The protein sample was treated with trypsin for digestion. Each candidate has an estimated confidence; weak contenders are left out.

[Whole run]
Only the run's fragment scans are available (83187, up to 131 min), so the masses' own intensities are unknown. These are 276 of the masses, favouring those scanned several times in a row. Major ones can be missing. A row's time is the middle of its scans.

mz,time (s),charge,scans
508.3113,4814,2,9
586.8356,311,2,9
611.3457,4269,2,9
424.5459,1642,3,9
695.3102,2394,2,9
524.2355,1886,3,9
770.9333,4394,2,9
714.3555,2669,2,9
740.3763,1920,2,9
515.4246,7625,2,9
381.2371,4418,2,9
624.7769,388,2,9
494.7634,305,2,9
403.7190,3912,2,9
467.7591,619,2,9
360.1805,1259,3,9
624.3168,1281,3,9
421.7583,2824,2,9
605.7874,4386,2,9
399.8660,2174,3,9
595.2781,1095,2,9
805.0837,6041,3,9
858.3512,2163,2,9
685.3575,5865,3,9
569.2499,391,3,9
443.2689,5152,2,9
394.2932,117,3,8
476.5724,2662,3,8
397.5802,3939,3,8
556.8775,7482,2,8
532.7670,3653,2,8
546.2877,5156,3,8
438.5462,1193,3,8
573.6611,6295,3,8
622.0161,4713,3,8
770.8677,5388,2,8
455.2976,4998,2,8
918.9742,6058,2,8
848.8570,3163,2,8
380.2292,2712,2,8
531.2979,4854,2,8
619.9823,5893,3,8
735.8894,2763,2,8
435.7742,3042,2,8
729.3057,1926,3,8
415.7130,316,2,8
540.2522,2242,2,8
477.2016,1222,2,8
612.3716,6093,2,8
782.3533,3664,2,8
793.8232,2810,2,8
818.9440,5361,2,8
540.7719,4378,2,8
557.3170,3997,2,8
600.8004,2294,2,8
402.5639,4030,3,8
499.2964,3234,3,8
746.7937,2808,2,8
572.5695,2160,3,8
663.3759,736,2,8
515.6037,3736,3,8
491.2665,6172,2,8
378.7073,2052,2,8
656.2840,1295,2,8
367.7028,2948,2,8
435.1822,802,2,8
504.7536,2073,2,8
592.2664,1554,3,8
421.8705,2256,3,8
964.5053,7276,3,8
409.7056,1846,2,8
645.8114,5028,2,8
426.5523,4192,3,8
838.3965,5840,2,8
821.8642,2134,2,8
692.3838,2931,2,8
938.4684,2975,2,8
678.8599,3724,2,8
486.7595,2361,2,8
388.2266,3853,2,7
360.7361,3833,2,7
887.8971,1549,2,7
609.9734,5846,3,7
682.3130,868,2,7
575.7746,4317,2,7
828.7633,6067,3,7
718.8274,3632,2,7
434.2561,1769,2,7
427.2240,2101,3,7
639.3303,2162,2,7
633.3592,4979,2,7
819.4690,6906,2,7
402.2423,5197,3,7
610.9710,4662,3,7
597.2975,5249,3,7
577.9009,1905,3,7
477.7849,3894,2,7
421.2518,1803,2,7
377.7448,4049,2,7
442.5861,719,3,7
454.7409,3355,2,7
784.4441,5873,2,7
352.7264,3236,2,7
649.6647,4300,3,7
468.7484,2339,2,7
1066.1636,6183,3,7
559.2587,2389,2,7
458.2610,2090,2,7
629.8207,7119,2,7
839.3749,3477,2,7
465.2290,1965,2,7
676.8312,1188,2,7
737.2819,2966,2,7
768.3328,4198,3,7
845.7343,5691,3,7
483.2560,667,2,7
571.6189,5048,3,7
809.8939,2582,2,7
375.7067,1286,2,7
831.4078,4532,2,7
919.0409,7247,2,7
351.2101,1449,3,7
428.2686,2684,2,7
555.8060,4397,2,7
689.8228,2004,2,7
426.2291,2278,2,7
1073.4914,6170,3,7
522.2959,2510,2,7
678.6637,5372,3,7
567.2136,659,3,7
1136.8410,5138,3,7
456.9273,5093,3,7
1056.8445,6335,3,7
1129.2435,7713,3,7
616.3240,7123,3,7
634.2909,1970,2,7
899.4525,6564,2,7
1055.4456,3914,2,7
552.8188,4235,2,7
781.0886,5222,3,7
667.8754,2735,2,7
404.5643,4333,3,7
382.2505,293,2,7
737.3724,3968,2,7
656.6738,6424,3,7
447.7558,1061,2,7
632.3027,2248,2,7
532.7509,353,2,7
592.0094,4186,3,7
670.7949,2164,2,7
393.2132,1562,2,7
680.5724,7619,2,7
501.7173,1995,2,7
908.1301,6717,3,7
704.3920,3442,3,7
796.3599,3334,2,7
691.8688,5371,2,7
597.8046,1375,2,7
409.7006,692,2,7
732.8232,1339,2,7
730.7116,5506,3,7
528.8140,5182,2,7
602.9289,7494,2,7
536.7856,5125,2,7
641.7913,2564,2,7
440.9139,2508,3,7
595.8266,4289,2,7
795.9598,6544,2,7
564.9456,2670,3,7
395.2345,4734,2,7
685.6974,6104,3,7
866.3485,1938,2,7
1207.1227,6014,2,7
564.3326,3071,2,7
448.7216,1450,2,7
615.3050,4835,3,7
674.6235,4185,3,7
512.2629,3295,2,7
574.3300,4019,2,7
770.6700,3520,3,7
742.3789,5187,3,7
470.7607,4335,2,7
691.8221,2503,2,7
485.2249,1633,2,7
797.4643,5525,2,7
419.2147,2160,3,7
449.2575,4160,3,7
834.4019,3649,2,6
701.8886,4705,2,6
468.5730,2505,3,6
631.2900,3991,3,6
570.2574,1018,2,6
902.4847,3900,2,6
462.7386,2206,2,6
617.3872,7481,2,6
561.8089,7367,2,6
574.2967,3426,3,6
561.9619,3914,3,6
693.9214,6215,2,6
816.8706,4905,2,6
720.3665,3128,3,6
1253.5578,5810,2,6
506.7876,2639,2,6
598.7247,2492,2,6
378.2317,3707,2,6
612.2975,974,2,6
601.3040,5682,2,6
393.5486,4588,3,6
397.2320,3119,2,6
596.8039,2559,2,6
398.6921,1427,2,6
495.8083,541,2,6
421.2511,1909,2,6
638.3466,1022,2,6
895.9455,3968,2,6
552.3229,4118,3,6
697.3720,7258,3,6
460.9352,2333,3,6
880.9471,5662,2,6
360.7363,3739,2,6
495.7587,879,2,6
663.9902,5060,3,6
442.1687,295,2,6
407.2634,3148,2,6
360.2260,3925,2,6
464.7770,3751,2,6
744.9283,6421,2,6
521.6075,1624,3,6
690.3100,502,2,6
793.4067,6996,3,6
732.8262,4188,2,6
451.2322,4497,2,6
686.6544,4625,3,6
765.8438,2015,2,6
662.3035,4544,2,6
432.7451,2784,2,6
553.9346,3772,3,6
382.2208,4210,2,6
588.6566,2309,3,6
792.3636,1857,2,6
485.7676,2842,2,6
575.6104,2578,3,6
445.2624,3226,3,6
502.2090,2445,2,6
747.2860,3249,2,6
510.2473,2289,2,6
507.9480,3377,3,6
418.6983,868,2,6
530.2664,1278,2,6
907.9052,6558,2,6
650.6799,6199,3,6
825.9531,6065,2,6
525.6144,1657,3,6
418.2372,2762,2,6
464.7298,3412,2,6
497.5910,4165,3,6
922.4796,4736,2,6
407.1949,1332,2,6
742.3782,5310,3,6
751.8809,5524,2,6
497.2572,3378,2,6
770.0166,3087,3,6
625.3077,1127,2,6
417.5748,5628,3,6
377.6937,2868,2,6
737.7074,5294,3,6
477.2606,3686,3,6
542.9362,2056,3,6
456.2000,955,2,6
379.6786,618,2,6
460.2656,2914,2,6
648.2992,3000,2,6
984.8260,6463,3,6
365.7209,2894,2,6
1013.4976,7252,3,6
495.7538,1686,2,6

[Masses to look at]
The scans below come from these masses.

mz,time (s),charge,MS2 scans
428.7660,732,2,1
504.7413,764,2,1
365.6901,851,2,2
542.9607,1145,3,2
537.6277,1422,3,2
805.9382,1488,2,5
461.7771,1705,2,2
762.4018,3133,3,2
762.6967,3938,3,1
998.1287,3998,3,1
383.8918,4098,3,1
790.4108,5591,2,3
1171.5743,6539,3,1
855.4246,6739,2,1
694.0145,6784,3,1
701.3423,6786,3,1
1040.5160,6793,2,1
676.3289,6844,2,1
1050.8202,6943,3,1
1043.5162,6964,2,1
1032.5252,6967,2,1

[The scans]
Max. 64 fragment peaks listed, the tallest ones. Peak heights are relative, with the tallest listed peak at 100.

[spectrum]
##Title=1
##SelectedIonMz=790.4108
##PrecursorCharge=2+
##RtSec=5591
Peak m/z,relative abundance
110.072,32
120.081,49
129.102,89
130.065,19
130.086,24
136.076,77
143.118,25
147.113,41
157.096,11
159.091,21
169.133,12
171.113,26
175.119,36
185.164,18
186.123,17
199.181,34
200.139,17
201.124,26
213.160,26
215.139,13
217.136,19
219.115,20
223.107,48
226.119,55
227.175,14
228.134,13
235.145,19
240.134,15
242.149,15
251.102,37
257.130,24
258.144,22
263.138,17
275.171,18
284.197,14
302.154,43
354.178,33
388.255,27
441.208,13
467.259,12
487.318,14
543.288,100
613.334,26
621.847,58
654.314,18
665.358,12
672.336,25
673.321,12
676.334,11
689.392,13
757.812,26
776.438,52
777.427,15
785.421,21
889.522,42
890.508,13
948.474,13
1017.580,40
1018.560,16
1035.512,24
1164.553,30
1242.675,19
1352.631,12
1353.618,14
Assigned peaks: 147.113 = y1, 275.171 = y2, 388.255 = y3, 487.318 = y4, 689.392 = y6, 776.438 = y7, 889.522 = y8, 1017.580 = y9, 1242.675 = y11, 621.847 = y11(2+), 665.358 = y12(2+), 251.102 = b2, 129.102 = y1-H2O, 130.086 = y1-NH3, 258.144 = y2-NH3, 613.334 = y11-NH3(2+), 223.107 = a2, 302.154 = AMV internal, 354.178 = PQQ internal, 441.208 = SPQQ internal, 467.259 = PQQI internal, 136.076 = imm(Y)
Candidate peptides:
  SYSPQQISAMVLQK (confidence 0.99)

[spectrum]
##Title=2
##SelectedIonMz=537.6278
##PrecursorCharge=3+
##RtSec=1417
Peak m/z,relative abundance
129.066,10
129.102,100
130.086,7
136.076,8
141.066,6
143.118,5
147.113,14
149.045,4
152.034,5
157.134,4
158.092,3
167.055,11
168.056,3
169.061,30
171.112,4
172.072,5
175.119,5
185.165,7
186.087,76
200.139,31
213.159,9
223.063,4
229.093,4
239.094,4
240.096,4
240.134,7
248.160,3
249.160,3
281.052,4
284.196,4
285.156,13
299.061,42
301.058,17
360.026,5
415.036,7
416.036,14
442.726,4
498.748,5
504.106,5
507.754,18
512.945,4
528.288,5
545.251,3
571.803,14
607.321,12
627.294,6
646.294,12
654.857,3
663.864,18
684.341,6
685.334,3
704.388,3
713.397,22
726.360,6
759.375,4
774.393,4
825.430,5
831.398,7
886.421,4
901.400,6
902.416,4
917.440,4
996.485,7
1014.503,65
Assigned peaks: 147.113 = y1, 248.160 = y2, 545.251 = y4, 646.294 = y5, 759.375 = y6, 1014.503 = y9, 507.754 = y9(2+), 571.803 = y10(2+), 607.321 = y11(2+), 663.864 = y12(2+), 713.397 = y13(2+), 186.087 = b2, 285.156 = b3, 129.102 = y1-H2O, 130.086 = y1-NH3, 996.485 = y9-H2O, 498.748 = y9-H2O(2+), 654.857 = y12-H2O(2+), 704.388 = y13-H2O(2+), 169.061 = b2-NH3, 158.092 = a2, 185.165 = VL-CO internal, 200.139 = AK internal, 213.159 = VL internal, 284.196 = VLA internal
Candidate peptides:
  GQVLAKPGTLTC[Carbamidomethyl]HTK (confidence 0.99)

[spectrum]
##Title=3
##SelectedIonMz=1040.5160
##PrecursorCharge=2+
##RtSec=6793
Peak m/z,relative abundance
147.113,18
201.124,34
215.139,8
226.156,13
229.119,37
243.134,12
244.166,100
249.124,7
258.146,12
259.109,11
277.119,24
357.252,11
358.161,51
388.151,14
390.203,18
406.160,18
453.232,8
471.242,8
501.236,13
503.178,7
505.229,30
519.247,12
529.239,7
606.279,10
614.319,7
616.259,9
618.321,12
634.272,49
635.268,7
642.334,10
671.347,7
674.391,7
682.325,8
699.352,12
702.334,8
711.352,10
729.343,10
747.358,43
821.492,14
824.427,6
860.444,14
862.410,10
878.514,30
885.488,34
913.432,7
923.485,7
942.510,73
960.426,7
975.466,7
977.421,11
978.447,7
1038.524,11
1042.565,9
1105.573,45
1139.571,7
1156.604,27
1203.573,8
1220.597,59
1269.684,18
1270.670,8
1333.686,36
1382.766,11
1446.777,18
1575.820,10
Assigned peaks: 147.113 = y1, 244.166 = y2, 357.252 = y3, 674.391 = y6, 885.488 = y8, 942.510 = y9, 1105.573 = y10, 1220.597 = y11, 1333.686 = y12, 1446.777 = y13, 1575.820 = y14, 229.119 = b2, 358.161 = b3, 505.229 = b4, 634.272 = b5, 747.358 = b6, 860.444 = b7, 975.466 = b8, 226.156 = y2-H2O, 821.492 = y8-CH4SO, 878.514 = y9-CH4SO, 1156.604 = y11-CH4SO, 1203.573 = y11-NH3, 1269.684 = y12-CH4SO, 1382.766 = y13-CH4SO, 616.259 = b5-H2O, 729.343 = b6-H2O, 201.124 = a2, 606.279 = a5, 215.139 = IE-CO internal, 243.134 = IE internal, 249.124 = EF-CO internal, 259.109 = EF-H2O internal, 277.119 = EF internal, 388.151 = EFE-H2O internal, 390.203 = IEF internal, 406.160 = EFE internal, 471.242 = ELLD internal, 519.247 = IEFE internal
Candidate peptides:
  DIEFELLDYGPNGM[Oxidation]LLPK (confidence 0.99)

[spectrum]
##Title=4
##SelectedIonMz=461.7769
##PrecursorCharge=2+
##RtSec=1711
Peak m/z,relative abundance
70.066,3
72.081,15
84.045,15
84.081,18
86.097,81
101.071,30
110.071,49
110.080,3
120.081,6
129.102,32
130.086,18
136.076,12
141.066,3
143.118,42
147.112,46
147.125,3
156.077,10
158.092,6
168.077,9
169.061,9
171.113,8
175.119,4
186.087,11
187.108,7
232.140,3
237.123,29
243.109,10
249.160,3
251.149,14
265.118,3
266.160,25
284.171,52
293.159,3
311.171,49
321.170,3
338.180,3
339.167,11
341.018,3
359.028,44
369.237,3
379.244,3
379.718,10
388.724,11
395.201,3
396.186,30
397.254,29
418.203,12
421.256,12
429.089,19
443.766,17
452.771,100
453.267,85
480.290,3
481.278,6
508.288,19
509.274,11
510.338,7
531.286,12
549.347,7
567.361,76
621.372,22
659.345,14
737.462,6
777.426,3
Assigned peaks: 147.112 = y1, 284.171 = y2, 397.254 = y3, 510.338 = y4, 567.361 = y5, 737.462 = y7, 369.237 = y7(2+), 186.087 = b2, 243.109 = b3, 388.724 = b8(2+), 129.102 = y1-H2O, 130.086 = y1-NH3, 266.160 = y2-H2O, 379.244 = y3-H2O, 168.077 = b2-H2O, 169.061 = b2-NH3, 338.180 = b4-H2O, 339.167 = b4-NH3, 395.201 = b5-H2O, 396.186 = b5-NH3, 508.288 = b6-H2O, 509.274 = b6-NH3, 621.372 = b7-H2O, 379.718 = b8-H2O(2+), 101.071 = a1, 158.092 = a2, 452.771 = prec-H2O(2+), 453.267 = prec-NH3(2+), 143.118 = GI-CO internal, 171.113 = GI internal, 251.149 = IH internal, 421.256 = GIIH internal, 84.045 = imm(Q-NH3), 84.081 = imm(K-NH3), 86.097 = imm(L/I), 110.071 = imm(H)
Candidate peptides:
  QGGIGIIHK (confidence 0.99)

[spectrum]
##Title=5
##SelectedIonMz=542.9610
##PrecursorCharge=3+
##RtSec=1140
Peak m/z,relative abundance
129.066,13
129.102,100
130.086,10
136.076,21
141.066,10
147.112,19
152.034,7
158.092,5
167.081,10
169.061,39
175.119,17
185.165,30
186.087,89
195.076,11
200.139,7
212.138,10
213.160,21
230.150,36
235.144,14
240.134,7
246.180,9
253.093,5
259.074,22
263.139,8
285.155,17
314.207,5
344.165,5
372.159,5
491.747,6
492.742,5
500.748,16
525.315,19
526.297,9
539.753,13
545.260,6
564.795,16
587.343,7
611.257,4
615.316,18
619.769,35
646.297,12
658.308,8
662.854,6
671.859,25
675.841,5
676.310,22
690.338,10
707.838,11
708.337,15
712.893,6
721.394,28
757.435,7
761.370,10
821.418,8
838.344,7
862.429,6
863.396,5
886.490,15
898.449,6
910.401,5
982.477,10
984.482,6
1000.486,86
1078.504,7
Assigned peaks: 147.112 = y1, 646.297 = y5, 615.316 = y11(2+), 671.859 = y12(2+), 721.394 = y13(2+), 186.087 = b2, 285.155 = b3, 129.102 = y1-H2O, 130.086 = y1-NH3, 230.150 = y2-H2O, 662.854 = y12-H2O(2+), 169.061 = b2-NH3, 158.092 = a2
Candidate peptides:
  GQVLAKP[Oxidation]GTLTC[Carbamidomethyl]HTK (confidence 0.35)

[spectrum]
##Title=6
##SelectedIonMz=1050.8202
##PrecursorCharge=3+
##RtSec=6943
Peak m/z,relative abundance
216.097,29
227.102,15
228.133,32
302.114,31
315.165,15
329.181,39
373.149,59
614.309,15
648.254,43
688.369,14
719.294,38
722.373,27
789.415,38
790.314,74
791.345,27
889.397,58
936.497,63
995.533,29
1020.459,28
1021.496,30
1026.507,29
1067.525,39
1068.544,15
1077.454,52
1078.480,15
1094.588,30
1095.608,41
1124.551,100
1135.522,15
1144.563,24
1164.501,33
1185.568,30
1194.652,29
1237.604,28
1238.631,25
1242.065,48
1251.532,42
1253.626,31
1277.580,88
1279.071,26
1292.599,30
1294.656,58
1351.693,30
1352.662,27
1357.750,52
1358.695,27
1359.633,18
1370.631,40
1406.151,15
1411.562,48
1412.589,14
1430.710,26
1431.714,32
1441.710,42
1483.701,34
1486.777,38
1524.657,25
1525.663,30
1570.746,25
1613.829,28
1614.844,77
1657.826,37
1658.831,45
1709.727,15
Assigned peaks: 648.254 = y5, 719.294 = y6, 889.397 = y8, 1020.459 = y9, 1077.454 = y10, 1164.501 = y11, 1251.532 = y12, 1411.562 = y13, 1524.657 = y14, 315.165 = b3, 1525.663 = y14 isotope
Candidate peptides:
  ISNIDLAAANDAIC[Carbamidomethyl]IALC[Carbamidomethyl]SSGMVAADNDER (confidence 0.90)

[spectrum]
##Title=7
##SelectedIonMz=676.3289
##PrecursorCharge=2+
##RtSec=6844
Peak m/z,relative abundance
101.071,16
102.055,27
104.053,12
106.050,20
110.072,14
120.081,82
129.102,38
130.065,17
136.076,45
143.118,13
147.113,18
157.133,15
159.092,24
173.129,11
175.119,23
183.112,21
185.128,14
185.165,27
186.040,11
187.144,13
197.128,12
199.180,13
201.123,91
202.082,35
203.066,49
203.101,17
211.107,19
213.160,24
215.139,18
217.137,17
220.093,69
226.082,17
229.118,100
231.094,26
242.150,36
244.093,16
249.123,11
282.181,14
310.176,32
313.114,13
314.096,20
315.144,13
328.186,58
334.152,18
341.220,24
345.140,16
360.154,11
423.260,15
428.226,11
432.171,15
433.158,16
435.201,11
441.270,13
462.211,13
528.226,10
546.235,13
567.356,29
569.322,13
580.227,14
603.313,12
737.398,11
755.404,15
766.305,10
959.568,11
Assigned peaks: 106.050 = y1, 220.093 = y2, 229.118 = b2, 328.186 = b3, 441.270 = b4, 755.404 = b6, 202.082 = y2-H2O, 203.066 = y2-NH3, 432.171 = y4-H2O, 433.158 = y4-NH3, 580.227 = y5-NH3, 766.305 = y6-NH3, 211.107 = b2-H2O, 310.176 = b3-H2O, 423.260 = b4-H2O, 737.398 = b6-H2O, 102.055 = a1, 201.123 = a2, 185.165 = VL-CO internal, 213.160 = VL internal, 226.082 = EN-H2O internal, 242.150 = LQ internal, 244.093 = EN internal, 249.123 = FT internal, 315.144 = QW internal, 334.152 = WF internal, 341.220 = VLQ internal, 345.140 = TEN internal, 428.226 = LQW internal, 435.201 = WFT internal, 462.211 = QWF internal, 101.071 = imm(Q), 120.081 = imm(F), 159.092 = imm(W)
Candidate peptides:
  EVVLQWFTENS (confidence 0.99)

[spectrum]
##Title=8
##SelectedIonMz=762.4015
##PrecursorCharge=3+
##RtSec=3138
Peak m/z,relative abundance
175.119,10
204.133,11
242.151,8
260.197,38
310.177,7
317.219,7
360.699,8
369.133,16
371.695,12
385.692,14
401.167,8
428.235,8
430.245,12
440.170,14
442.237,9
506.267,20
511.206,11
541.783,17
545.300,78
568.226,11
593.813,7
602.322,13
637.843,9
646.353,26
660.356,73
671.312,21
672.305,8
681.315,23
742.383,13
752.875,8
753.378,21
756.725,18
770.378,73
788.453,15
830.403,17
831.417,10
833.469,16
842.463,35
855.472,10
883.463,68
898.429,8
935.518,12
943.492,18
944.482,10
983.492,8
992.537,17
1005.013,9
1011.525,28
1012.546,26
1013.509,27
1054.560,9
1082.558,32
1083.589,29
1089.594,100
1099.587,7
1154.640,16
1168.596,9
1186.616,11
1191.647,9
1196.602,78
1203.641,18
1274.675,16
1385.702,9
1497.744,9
Assigned peaks: 260.197 = y2, 660.356 = y6, 788.453 = y7, 935.518 = y8, 992.537 = y9, 1089.594 = y10, 545.300 = y10(2+), 1203.641 = y11, 602.322 = y11(2+), 1274.675 = y12, 637.843 = y12(2+), 671.312 = b6, 770.378 = b7, 385.692 = b7(2+), 883.463 = b8, 442.237 = b8(2+), 1011.525 = b9, 506.267 = b9(2+), 1082.558 = b10, 541.783 = b10(2+), 1196.602 = b11, 1497.744 = b14, 1013.509 = b19(2+), 1186.616 = y11-NH3, 593.813 = y11-NH3(2+), 1385.702 = y13-NH3, 742.383 = a7, 855.472 = a8, 1054.560 = a10, 756.725 = prec-NH3(3+), 242.151 = IQ internal, 401.167 = PSSE internal, 430.245 = PGFK internal
Candidate peptides:
  VDREGNVIQANPGFKPSSEIK (confidence 0.99)

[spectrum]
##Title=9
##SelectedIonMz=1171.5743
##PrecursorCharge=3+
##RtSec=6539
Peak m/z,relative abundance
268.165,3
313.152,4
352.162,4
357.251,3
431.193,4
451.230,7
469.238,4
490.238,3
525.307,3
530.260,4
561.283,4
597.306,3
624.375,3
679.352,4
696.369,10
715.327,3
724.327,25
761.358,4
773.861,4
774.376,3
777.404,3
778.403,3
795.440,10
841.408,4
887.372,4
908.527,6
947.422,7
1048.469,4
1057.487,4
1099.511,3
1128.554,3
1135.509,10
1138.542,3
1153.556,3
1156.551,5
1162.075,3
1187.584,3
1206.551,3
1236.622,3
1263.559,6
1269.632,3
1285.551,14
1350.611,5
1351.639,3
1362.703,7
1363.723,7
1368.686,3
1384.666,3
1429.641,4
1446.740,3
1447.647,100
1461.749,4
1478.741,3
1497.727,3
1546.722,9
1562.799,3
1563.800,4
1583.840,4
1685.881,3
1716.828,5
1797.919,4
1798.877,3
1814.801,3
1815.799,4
Assigned peaks: 490.238 = y3, 561.283 = y4, 761.358 = y6, 947.422 = y8, 1048.469 = y9, 1135.509 = y10, 1206.551 = y11, 1263.559 = y12, 1350.611 = y13, 1447.647 = y14, 724.327 = y14(2+), 1546.722 = y15, 773.861 = y15(2+), 1716.828 = y17, 469.238 = b5, 597.306 = b6, 696.369 = b7, 795.440 = b8, 908.527 = b9, 1368.686 = b13, 1429.641 = y14-H2O, 715.327 = y14-H2O(2+), 352.162 = b4-H2O, 451.230 = b5-H2O, 679.352 = b7-NH3, 778.403 = b8-NH3, 1236.622 = b12-NH3, 1351.639 = b13-NH3, 1478.741 = b15-H2O, 313.152 = NPT internal, 525.307 = PTVQV internal, 624.375 = PTVQVV internal
Candidate peptides:
  GNPTVQVVLDTEDGAQGLGLVPSGASTGEAEAWER isolated at M+2 (confidence 0.99)

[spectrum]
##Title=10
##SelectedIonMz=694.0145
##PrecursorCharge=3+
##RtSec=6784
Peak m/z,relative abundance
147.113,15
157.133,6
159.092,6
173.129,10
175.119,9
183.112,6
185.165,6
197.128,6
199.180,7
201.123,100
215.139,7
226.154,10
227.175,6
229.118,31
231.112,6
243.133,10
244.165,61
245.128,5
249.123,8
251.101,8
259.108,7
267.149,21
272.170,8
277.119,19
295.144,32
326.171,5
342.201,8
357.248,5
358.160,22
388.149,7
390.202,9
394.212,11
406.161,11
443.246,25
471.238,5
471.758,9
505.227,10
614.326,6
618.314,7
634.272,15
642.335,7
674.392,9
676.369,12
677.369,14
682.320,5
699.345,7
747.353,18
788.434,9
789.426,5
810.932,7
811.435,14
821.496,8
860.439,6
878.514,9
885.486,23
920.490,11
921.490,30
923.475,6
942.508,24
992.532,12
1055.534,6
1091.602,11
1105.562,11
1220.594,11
The same neutral mass as scan 3, at another charge and at about the same time. Recurring here: that scan's y1, y2, y3, y6, y8, y9, y10 and y11.
Assigned peaks: 147.113 = y1, 244.165 = y2, 357.248 = y3, 674.392 = y6, 788.434 = y7, 885.486 = y8, 443.246 = y8(2+), 942.508 = y9, 471.758 = y9(2+), 1105.562 = y10, 1220.594 = y11, 229.118 = b2, 358.160 = b3, 505.227 = b4, 634.272 = b5, 747.353 = b6, 860.439 = b7, 226.154 = y2-H2O, 878.514 = y9-CH4SO, 201.123 = a2, 199.180 = LL-CO internal, 215.139 = IE-CO internal, 227.175 = LL internal, 243.133 = IE internal, 249.123 = EF-CO internal, 259.108 = EF-H2O internal, 277.119 = EF internal, 342.201 = LLD internal, 388.149 = EFE-H2O internal, 390.202 = IEF internal, 406.161 = EFE internal
Candidate peptides:
  DIEFELLDYGPNGM[Oxidation]LLPK (confidence 0.99)

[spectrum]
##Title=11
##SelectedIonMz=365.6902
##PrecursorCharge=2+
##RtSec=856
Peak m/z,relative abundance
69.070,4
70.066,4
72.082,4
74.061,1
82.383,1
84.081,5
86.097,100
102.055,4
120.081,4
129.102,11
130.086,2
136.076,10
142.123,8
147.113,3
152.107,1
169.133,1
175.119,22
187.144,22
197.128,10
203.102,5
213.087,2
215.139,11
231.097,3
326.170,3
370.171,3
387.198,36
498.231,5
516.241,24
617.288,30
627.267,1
Assigned peaks: none
Candidate peptides: unknown

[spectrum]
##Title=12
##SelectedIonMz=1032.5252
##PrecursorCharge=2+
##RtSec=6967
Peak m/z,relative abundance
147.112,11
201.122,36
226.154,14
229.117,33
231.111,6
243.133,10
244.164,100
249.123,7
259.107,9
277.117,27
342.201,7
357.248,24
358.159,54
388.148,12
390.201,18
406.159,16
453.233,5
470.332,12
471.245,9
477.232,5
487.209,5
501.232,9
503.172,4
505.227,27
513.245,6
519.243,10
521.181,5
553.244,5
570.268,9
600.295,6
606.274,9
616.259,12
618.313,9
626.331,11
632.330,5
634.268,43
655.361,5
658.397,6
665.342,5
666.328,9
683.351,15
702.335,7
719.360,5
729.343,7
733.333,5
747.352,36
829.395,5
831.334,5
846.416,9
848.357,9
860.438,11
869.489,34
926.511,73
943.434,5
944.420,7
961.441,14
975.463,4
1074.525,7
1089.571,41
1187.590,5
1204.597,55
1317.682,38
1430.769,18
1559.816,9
Relative to scan 3, the neutral mass is about 15.98 Da lighter. The peaks in common include that scan's b4, b5, b6, b7, b8, y1, y2 and y3. Shifted by that mass: that scan's y6 to 658.397, y8 to 869.489, y9 to 926.511, y10 to 1089.571, y11 to 1204.597.
Assigned peaks: 147.112 = y1, 244.164 = y2, 357.248 = y3, 470.332 = y4, 658.397 = y6, 869.489 = y8, 926.511 = y9, 1089.571 = y10, 1204.597 = y11, 1317.682 = y12, 1430.769 = y13, 1559.816 = y14, 229.117 = b2, 358.159 = b3, 505.227 = b4, 634.268 = b5, 747.352 = b6, 860.438 = b7, 975.463 = b8, 226.154 = y2-H2O, 616.259 = b5-H2O, 729.343 = b6-H2O, 201.122 = a2, 477.232 = a4, 606.274 = a5, 719.360 = a6, 243.133 = IE internal, 249.123 = EF-CO internal, 259.107 = EF-H2O internal, 277.117 = EF internal, 342.201 = LLD internal, 388.148 = EFE-H2O internal, 390.201 = IEF internal, 406.159 = EFE internal, 471.245 = ELLD internal, 513.245 = PNGML internal, 519.243 = IEFE internal, 626.331 = PNGMLL internal
Candidate peptides:
  DIEFELLDYGPNGMLLPK (confidence 0.99)

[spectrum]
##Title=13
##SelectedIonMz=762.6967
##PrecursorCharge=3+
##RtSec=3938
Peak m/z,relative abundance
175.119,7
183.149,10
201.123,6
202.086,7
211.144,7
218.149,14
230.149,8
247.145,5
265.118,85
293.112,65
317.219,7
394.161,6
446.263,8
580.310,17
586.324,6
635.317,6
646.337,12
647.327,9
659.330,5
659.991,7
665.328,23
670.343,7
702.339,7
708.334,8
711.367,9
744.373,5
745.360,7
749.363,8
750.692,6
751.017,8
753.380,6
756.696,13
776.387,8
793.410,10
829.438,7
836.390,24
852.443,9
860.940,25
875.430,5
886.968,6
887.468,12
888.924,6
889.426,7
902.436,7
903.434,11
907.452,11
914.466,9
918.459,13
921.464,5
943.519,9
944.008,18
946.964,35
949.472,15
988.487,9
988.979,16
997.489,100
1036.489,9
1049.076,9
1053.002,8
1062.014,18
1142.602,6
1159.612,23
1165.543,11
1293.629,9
Assigned peaks: 218.149 = y2, 317.219 = y3, 446.263 = y4, 646.337 = y6, 793.410 = y7, 907.452 = y8, 1036.489 = y9, 1165.543 = y10, 1293.629 = y11, 647.327 = y11(2+), 711.367 = y12(2+), 860.940 = y15(2+), 918.459 = y16(2+), 946.964 = y17(2+), 997.489 = y18(2+), 665.328 = y18(3+), 1062.014 = y19(2+), 293.112 = b2, 394.161 = b3, 201.123 = y2-NH3, 776.387 = y7-NH3, 988.487 = y18-H2O(2+), 988.979 = y18-NH3(2+), 1053.002 = y19-H2O(2+), 265.118 = a2, 756.696 = prec-H2O(3+)
Candidate peptides:
  YETGDGIEKKEENFAEEVAK (confidence 0.50)
  YETGDGLEKKEENFAEEVAK (confidence 0.50)
I/L variants: identical fragment masses.

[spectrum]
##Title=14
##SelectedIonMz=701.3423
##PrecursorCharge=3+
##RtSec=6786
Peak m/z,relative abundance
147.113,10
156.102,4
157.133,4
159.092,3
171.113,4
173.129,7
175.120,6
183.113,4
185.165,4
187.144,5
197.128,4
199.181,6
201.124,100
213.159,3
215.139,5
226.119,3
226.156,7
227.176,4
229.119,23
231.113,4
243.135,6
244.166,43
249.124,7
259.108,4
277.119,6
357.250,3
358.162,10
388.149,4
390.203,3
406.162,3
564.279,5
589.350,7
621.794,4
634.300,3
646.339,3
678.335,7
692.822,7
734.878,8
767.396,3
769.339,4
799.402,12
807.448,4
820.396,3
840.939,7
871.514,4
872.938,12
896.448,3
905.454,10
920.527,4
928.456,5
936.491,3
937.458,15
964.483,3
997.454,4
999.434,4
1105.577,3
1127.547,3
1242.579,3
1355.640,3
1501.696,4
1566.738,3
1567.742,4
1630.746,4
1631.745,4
Relative to scan 10, this peptide measures about 21.98 Da heavier. Recurring here: that scan's b2, b3, y1, y2, y3 and y10. Moved by the same mass: scan 10's y11 to 1242.579.
Assigned peaks: 147.113 = y1, 244.166 = y2, 357.250 = y3, 1105.577 = y10, 1242.579 = y11, 621.794 = y11(2+), 678.335 = y12(2+), 734.878 = y13(2+), 799.402 = y14(2+), 872.938 = y15(2+), 937.458 = y16(2+), 229.119 = b2, 358.162 = b3, 997.454 = b8, 226.156 = y2-H2O, 646.339 = y12-CH4SO(2+), 767.396 = y14-CH4SO(2+), 840.939 = y15-CH4SO(2+), 905.454 = y16-CH4SO(2+), 928.456 = y16-H2O(2+), 201.124 = a2, 199.181 = LL-CO internal, 215.139 = IE-CO internal, 227.176 = LL internal, 243.135 = IE internal, 249.124 = EF-CO internal, 259.108 = EF-H2O internal, 277.119 = EF internal, 388.149 = EFE-H2O internal, 390.203 = IEF internal, 406.162 = EFE internal
Candidate peptides:
  DIEFELLDYGPNGM[Oxidation]LLPK with a sodium ion in place of a proton (+21.982 Da) (unlocalised) (confidence 0.85)

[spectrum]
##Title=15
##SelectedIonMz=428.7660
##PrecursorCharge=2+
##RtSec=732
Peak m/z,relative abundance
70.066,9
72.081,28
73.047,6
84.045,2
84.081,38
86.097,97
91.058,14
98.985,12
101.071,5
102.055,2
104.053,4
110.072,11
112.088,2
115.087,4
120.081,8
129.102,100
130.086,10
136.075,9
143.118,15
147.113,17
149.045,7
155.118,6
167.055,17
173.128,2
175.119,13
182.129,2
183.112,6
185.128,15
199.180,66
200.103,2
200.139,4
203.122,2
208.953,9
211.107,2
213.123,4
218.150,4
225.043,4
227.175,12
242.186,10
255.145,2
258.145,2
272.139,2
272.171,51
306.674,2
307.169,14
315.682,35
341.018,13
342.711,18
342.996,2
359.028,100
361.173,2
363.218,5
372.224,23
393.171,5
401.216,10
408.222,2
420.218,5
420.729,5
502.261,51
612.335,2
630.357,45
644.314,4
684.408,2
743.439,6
Assigned peaks: 175.119 = y1, 272.171 = y2, 401.216 = y3, 502.261 = y4, 630.357 = y5, 315.682 = y5(2+), 743.439 = y6, 372.224 = y6(2+), 227.175 = b2, 255.145 = y2-NH3, 306.674 = y5-H2O(2+), 307.169 = y5-NH3(2+), 363.218 = y6-H2O(2+), 199.180 = a2, 242.186 = LK internal, 70.066 = imm(P), 84.045 = imm(E-H2O), 84.081 = imm(K-NH3), 86.097 = imm(L/I), 102.055 = imm(E), 112.088 = imm(R-NH3)
Candidate peptides:
  ILKTEPR (confidence 0.99)

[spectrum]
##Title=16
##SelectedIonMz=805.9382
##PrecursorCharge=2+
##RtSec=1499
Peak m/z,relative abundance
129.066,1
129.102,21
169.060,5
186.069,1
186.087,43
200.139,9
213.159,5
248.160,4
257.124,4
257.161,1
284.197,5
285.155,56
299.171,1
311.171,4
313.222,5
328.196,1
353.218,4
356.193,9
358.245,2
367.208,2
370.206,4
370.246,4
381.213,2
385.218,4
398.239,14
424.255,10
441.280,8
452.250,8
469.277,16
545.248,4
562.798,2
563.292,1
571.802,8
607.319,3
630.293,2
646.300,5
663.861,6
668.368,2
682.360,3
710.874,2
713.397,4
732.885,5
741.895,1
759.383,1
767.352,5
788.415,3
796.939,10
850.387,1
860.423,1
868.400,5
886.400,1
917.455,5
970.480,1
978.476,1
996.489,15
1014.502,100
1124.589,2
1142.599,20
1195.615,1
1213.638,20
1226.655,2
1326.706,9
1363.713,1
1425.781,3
Same neutral mass as scan 2, in a different charge state. Recurring here: that scan's y4, y5, y6, y9, y10(2+), y11(2+), y12(2+) and y13(2+).
Assigned peaks: 248.160 = y2, 385.218 = y3, 545.248 = y4, 646.300 = y5, 759.383 = y6, 860.423 = y7, 917.455 = y8, 1014.502 = y9, 1142.599 = y10, 571.802 = y10(2+), 1213.638 = y11, 607.319 = y11(2+), 1326.706 = y12, 663.861 = y12(2+), 1425.781 = y13, 713.397 = y13(2+), 186.087 = b2, 285.155 = b3, 398.239 = b4, 469.277 = b5, 1226.655 = b12, 1363.713 = b13, 682.360 = b13(2+), 732.885 = b14(2+), 129.102 = y1-H2O, 367.208 = y3-H2O, 996.489 = y9-H2O, 1124.589 = y10-H2O, 562.798 = y10-H2O(2+), 563.292 = y10-NH3(2+), 1195.615 = y11-H2O, 169.060 = b2-NH3, 381.213 = b4-NH3, 452.250 = b5-NH3, 257.161 = a3, 370.246 = a4, 441.280 = a5, 796.939 = prec-H2O(2+), 200.139 = AK internal, 213.159 = VL internal, 284.197 = VLA internal, 313.222 = LAK internal, 630.293 = PGTLTC[Carbamidomethyl] internal
Candidate peptides:
  GQVLAKPGTLTC[Carbamidomethyl]HTK (confidence 0.99)

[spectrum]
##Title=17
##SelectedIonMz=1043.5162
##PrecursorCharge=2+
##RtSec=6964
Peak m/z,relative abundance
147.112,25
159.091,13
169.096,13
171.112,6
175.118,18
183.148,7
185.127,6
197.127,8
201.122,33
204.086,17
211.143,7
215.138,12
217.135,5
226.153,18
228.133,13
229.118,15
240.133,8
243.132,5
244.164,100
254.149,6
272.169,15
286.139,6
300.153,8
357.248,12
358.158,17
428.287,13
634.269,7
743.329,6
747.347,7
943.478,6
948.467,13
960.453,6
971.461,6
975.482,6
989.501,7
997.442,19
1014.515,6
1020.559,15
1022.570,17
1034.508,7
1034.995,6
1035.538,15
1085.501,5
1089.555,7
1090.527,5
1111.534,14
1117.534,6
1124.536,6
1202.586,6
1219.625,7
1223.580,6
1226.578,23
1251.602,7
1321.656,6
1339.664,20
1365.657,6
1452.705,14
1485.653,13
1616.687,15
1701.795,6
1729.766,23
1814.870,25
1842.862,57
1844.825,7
Compared with scan 14, the neutral mass is about 15.99 Da lighter. Shared peaks include that scan's b2, b3, b8, y1, y2 and y3. Shifted by that mass: scan 14's y11 to 1226.578.
Assigned peaks: 147.112 = y1, 244.164 = y2, 357.248 = y3, 1226.578 = y11, 1339.664 = y12, 229.118 = b2, 358.158 = b3, 634.269 = b5, 747.347 = b6, 997.442 = b8, 1485.653 = b13, 1616.687 = b14, 1729.766 = b15, 1842.862 = b16, 226.153 = y2-H2O, 1321.656 = y12-H2O, 201.122 = a2, 1034.508 = prec-H2O(2+), 1034.995 = prec-NH3(2+), 183.148 = LP-CO internal, 211.143 = LP internal, 215.138 = IE-CO internal, 243.132 = IE internal
Candidate peptides:
  DIEFELLDYGPNGMLLPK plus a sodium ion in place of a proton (+21.982 Da), site not determined (confidence 0.90)

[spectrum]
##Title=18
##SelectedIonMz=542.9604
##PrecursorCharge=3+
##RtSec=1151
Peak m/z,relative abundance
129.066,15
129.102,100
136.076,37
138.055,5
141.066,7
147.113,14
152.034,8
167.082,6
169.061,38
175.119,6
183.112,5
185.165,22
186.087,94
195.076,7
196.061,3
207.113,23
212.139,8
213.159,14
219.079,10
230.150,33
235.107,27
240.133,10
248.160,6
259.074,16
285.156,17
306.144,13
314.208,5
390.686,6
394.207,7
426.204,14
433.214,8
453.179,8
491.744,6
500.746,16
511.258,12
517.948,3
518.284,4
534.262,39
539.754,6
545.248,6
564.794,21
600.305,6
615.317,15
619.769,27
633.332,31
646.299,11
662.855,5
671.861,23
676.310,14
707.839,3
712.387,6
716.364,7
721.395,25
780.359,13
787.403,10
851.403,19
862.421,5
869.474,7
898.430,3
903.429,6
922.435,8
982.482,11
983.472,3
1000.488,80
Compared with scan 16, the neutral mass is about 16.00 Da heavier. Recurring here: scan 16's b2, b3, y2, y4 and y5. Shifted by that mass, divided by the ion's charge: that scan's y11(2+) to 615.317, y12(2+) to 671.861, y13(2+) to 721.395.
Assigned peaks: 147.113 = y1, 248.160 = y2, 545.248 = y4, 646.299 = y5, 615.317 = y11(2+), 671.861 = y12(2+), 721.395 = y13(2+), 186.087 = b2, 285.156 = b3, 129.102 = y1-H2O, 230.150 = y2-H2O, 662.855 = y12-H2O(2+), 712.387 = y13-H2O(2+), 169.061 = b2-NH3
Candidate peptides:
  GQVLAKP[Oxidation]GTLTC[Carbamidomethyl]HTK (confidence 0.70)

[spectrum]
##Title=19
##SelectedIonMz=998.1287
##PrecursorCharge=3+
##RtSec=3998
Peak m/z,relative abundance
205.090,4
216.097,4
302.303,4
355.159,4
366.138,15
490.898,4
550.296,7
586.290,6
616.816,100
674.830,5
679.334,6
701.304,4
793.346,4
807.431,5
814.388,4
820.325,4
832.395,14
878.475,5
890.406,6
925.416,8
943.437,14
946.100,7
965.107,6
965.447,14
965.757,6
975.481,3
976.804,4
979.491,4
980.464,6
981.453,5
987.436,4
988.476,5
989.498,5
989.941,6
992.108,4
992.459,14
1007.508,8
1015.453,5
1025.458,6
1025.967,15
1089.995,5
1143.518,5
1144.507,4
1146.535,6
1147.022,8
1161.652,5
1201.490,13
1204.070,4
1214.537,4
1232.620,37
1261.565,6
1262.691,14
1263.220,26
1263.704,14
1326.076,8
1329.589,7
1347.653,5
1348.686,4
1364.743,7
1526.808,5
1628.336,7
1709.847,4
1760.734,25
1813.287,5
Assigned peaks: 550.296 = y4, 679.334 = y5, 807.431 = y6, 878.475 = y7, 1007.508 = y8, 1232.620 = y10, 616.816 = y10(2+), 1347.653 = y11, 832.395 = y14(2+), 925.416 = y16(2+), 989.941 = y17(2+), 1025.458 = y18(2+), 1089.995 = y19(2+), 1146.535 = y20(2+), 1204.070 = y21(2+), 1261.565 = y22(2+), 1326.076 = y23(2+), 586.290 = b6, 701.304 = b7, 814.388 = b8, 943.437 = b9, 1143.518 = b11, 1214.537 = b12, 1329.589 = b13, 1760.734 = b17, 989.498 = y8-H2O, 981.453 = y17-NH3(2+), 992.108 = prec-H2O(3+), 992.459 = prec-NH3(3+), 216.097 = TN internal, 355.159 = PQE internal
Candidate peptides:
  VGGKEDDLEAEADTNTDPQEAKEFVER (confidence 0.99)

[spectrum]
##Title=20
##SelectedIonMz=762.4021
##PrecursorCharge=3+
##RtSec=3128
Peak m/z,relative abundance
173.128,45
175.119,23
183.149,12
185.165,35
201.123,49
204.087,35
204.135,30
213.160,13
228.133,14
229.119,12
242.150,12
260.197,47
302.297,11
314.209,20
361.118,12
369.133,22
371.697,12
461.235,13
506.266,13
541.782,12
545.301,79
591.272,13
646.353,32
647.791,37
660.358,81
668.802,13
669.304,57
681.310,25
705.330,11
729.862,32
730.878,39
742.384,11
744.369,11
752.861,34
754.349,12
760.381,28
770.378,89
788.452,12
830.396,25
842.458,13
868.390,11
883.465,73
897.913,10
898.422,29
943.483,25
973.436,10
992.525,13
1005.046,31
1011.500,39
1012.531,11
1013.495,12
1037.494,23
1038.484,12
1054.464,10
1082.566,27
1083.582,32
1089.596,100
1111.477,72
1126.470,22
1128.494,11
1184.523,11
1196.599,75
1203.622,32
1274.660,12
Same precursor as scan 8 and at about the same time. Shared peaks include scan 8's y2, y6, y7, y9, y10, y10(2+), y11 and y12.
Assigned peaks: 260.197 = y2, 660.358 = y6, 788.452 = y7, 992.525 = y9, 1089.596 = y10, 545.301 = y10(2+), 1203.622 = y11, 1274.660 = y12, 770.378 = b7, 883.465 = b8, 506.266 = b9(2+), 1082.566 = b10, 541.782 = b10(2+), 1196.599 = b11, 1013.495 = b19(2+), 742.384 = a7
Candidate peptides:
  VDREGNVIQANPGFKPSSEIK (confidence 0.90)

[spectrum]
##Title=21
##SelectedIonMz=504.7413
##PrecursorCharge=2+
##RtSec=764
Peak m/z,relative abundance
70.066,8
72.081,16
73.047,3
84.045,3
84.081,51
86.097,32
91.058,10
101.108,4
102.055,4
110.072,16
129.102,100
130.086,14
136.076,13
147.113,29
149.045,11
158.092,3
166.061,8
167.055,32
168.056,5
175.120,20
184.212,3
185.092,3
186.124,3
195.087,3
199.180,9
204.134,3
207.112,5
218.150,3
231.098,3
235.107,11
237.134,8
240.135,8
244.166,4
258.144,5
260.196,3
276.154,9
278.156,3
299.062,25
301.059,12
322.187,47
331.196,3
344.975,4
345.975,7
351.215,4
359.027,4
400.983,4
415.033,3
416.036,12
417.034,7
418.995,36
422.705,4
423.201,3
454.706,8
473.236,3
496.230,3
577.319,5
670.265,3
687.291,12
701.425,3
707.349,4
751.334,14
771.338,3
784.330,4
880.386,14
Assigned peaks: 175.120 = y1, 322.187 = y2, 751.334 = y6, 880.386 = y7, 258.144 = b2, 687.291 = b6, 158.092 = y1-NH3, 240.135 = b2-H2O, 670.265 = b6-NH3, 101.108 = a1, 496.230 = prec-NH3(2+), 84.045 = imm(E-H2O), 84.081 = imm(K-NH3), 102.055 = imm(E)
Candidate peptides:
  KENEADFR (confidence 0.55)

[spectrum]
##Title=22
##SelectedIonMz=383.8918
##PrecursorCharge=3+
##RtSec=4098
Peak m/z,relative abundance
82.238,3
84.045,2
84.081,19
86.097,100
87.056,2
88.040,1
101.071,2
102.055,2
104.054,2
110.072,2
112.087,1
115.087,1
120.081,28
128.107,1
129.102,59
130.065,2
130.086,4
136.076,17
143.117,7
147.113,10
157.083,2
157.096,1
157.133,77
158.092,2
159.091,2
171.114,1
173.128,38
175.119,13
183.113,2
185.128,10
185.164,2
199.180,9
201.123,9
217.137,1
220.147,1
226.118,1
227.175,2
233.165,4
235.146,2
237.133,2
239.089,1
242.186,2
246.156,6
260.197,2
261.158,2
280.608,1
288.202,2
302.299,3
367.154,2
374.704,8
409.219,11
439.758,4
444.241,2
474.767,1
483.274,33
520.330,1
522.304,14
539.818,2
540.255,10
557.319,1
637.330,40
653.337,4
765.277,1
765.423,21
Assigned peaks: 175.119 = y1, 246.156 = y2, 409.219 = y3, 522.304 = y4, 637.330 = y5, 765.423 = y6, 439.758 = y7(2+), 483.274 = y8(2+), 539.818 = y9(2+), 185.128 = b2, 158.092 = y1-NH3, 374.704 = y6-NH3(2+), 157.133 = a2, 173.128 = IS-CO internal, 183.113 = IS-H2O internal, 201.123 = IS internal, 242.186 = LK internal, 84.081 = imm(K-NH3), 86.097 = imm(L/I), 88.040 = imm(D), 112.087 = imm(R-NH3), 136.076 = imm(Y)
Candidate peptides:
  AISLKDLYAR (confidence 0.99)

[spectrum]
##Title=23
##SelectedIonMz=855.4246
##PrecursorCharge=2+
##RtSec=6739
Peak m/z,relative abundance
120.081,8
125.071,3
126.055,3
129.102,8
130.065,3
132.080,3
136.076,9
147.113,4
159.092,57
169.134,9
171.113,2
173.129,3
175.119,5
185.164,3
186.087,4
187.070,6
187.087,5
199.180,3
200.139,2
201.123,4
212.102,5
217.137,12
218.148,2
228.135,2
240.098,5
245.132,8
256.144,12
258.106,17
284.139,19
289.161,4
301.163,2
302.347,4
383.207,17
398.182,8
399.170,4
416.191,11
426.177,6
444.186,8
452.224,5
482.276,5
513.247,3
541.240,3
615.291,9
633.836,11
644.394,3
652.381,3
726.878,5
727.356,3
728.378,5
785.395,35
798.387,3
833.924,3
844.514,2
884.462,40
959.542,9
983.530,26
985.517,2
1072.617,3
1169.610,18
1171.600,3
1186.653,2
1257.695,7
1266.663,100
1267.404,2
Assigned peaks: 175.119 = y1, 289.161 = y3, 452.224 = y4, 615.291 = y5, 728.378 = y6, 785.395 = y7, 884.462 = y8, 983.530 = y9, 1169.610 = y10, 1266.663 = y11, 633.836 = y11(2+), 726.878 = y12(2+), 187.070 = b2, 258.106 = b3, 444.186 = b4, 541.240 = b5, 240.098 = b3-H2O, 426.177 = b4-H2O, 416.191 = a4, 513.247 = a5, 171.113 = GL internal, 256.144 = WP-CO internal, 284.139 = WP internal, 383.207 = PWV internal, 482.276 = PWVV internal, 652.381 = PWVVGL internal, 136.076 = imm(Y), 159.092 = imm(W)
Candidate peptides:
  EGAWPWVVGLYYGGR (confidence 0.99)

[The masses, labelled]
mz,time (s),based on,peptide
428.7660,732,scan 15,ILKTEPR
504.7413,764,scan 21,KENEADFR (uncertain)
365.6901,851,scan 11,not assigned
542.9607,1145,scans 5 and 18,GQVLAKP[Oxidation]GTLTC[Carbamidomethyl]HTK (uncertain)
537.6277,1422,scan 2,GQVLAKPGTLTC[Carbamidomethyl]HTK
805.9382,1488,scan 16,GQVLAKPGTLTC[Carbamidomethyl]HTK
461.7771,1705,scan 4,QGGIGIIHK
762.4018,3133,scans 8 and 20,VDREGNVIQANPGFKPSSEIK
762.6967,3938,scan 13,YETGDGIEKKEENFAEEVAK (I or L uncertain)
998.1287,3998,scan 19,VGGKEDDLEAEADTNTDPQEAKEFVER
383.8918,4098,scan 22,AISLKDLYAR
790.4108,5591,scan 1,SYSPQQISAMVLQK
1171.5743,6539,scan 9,GNPTVQVVLDTEDGAQGLGLVPSGASTGEAEAWER isolated at M+2
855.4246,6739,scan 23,EGAWPWVVGLYYGGR
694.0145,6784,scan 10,DIEFELLDYGPNGM[Oxidation]LLPK
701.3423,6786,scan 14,"DIEFELLDYGPNGM[Oxidation]LLPK and a sodium ion in place of a proton (+21.982 Da), position not fixed by the fragments"
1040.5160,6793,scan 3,DIEFELLDYGPNGM[Oxidation]LLPK
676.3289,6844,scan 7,EVVLQWFTENS
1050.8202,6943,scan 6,ISNIDLAAANDAIC[Carbamidomethyl]IALC[Carbamidomethyl]SSGMVAADNDER
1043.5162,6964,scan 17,"DIEFELLDYGPNGMLLPK and a sodium ion in place of a proton (+21.982 Da), position not fixed by the fragments"
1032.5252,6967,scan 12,DIEFELLDYGPNGMLLPK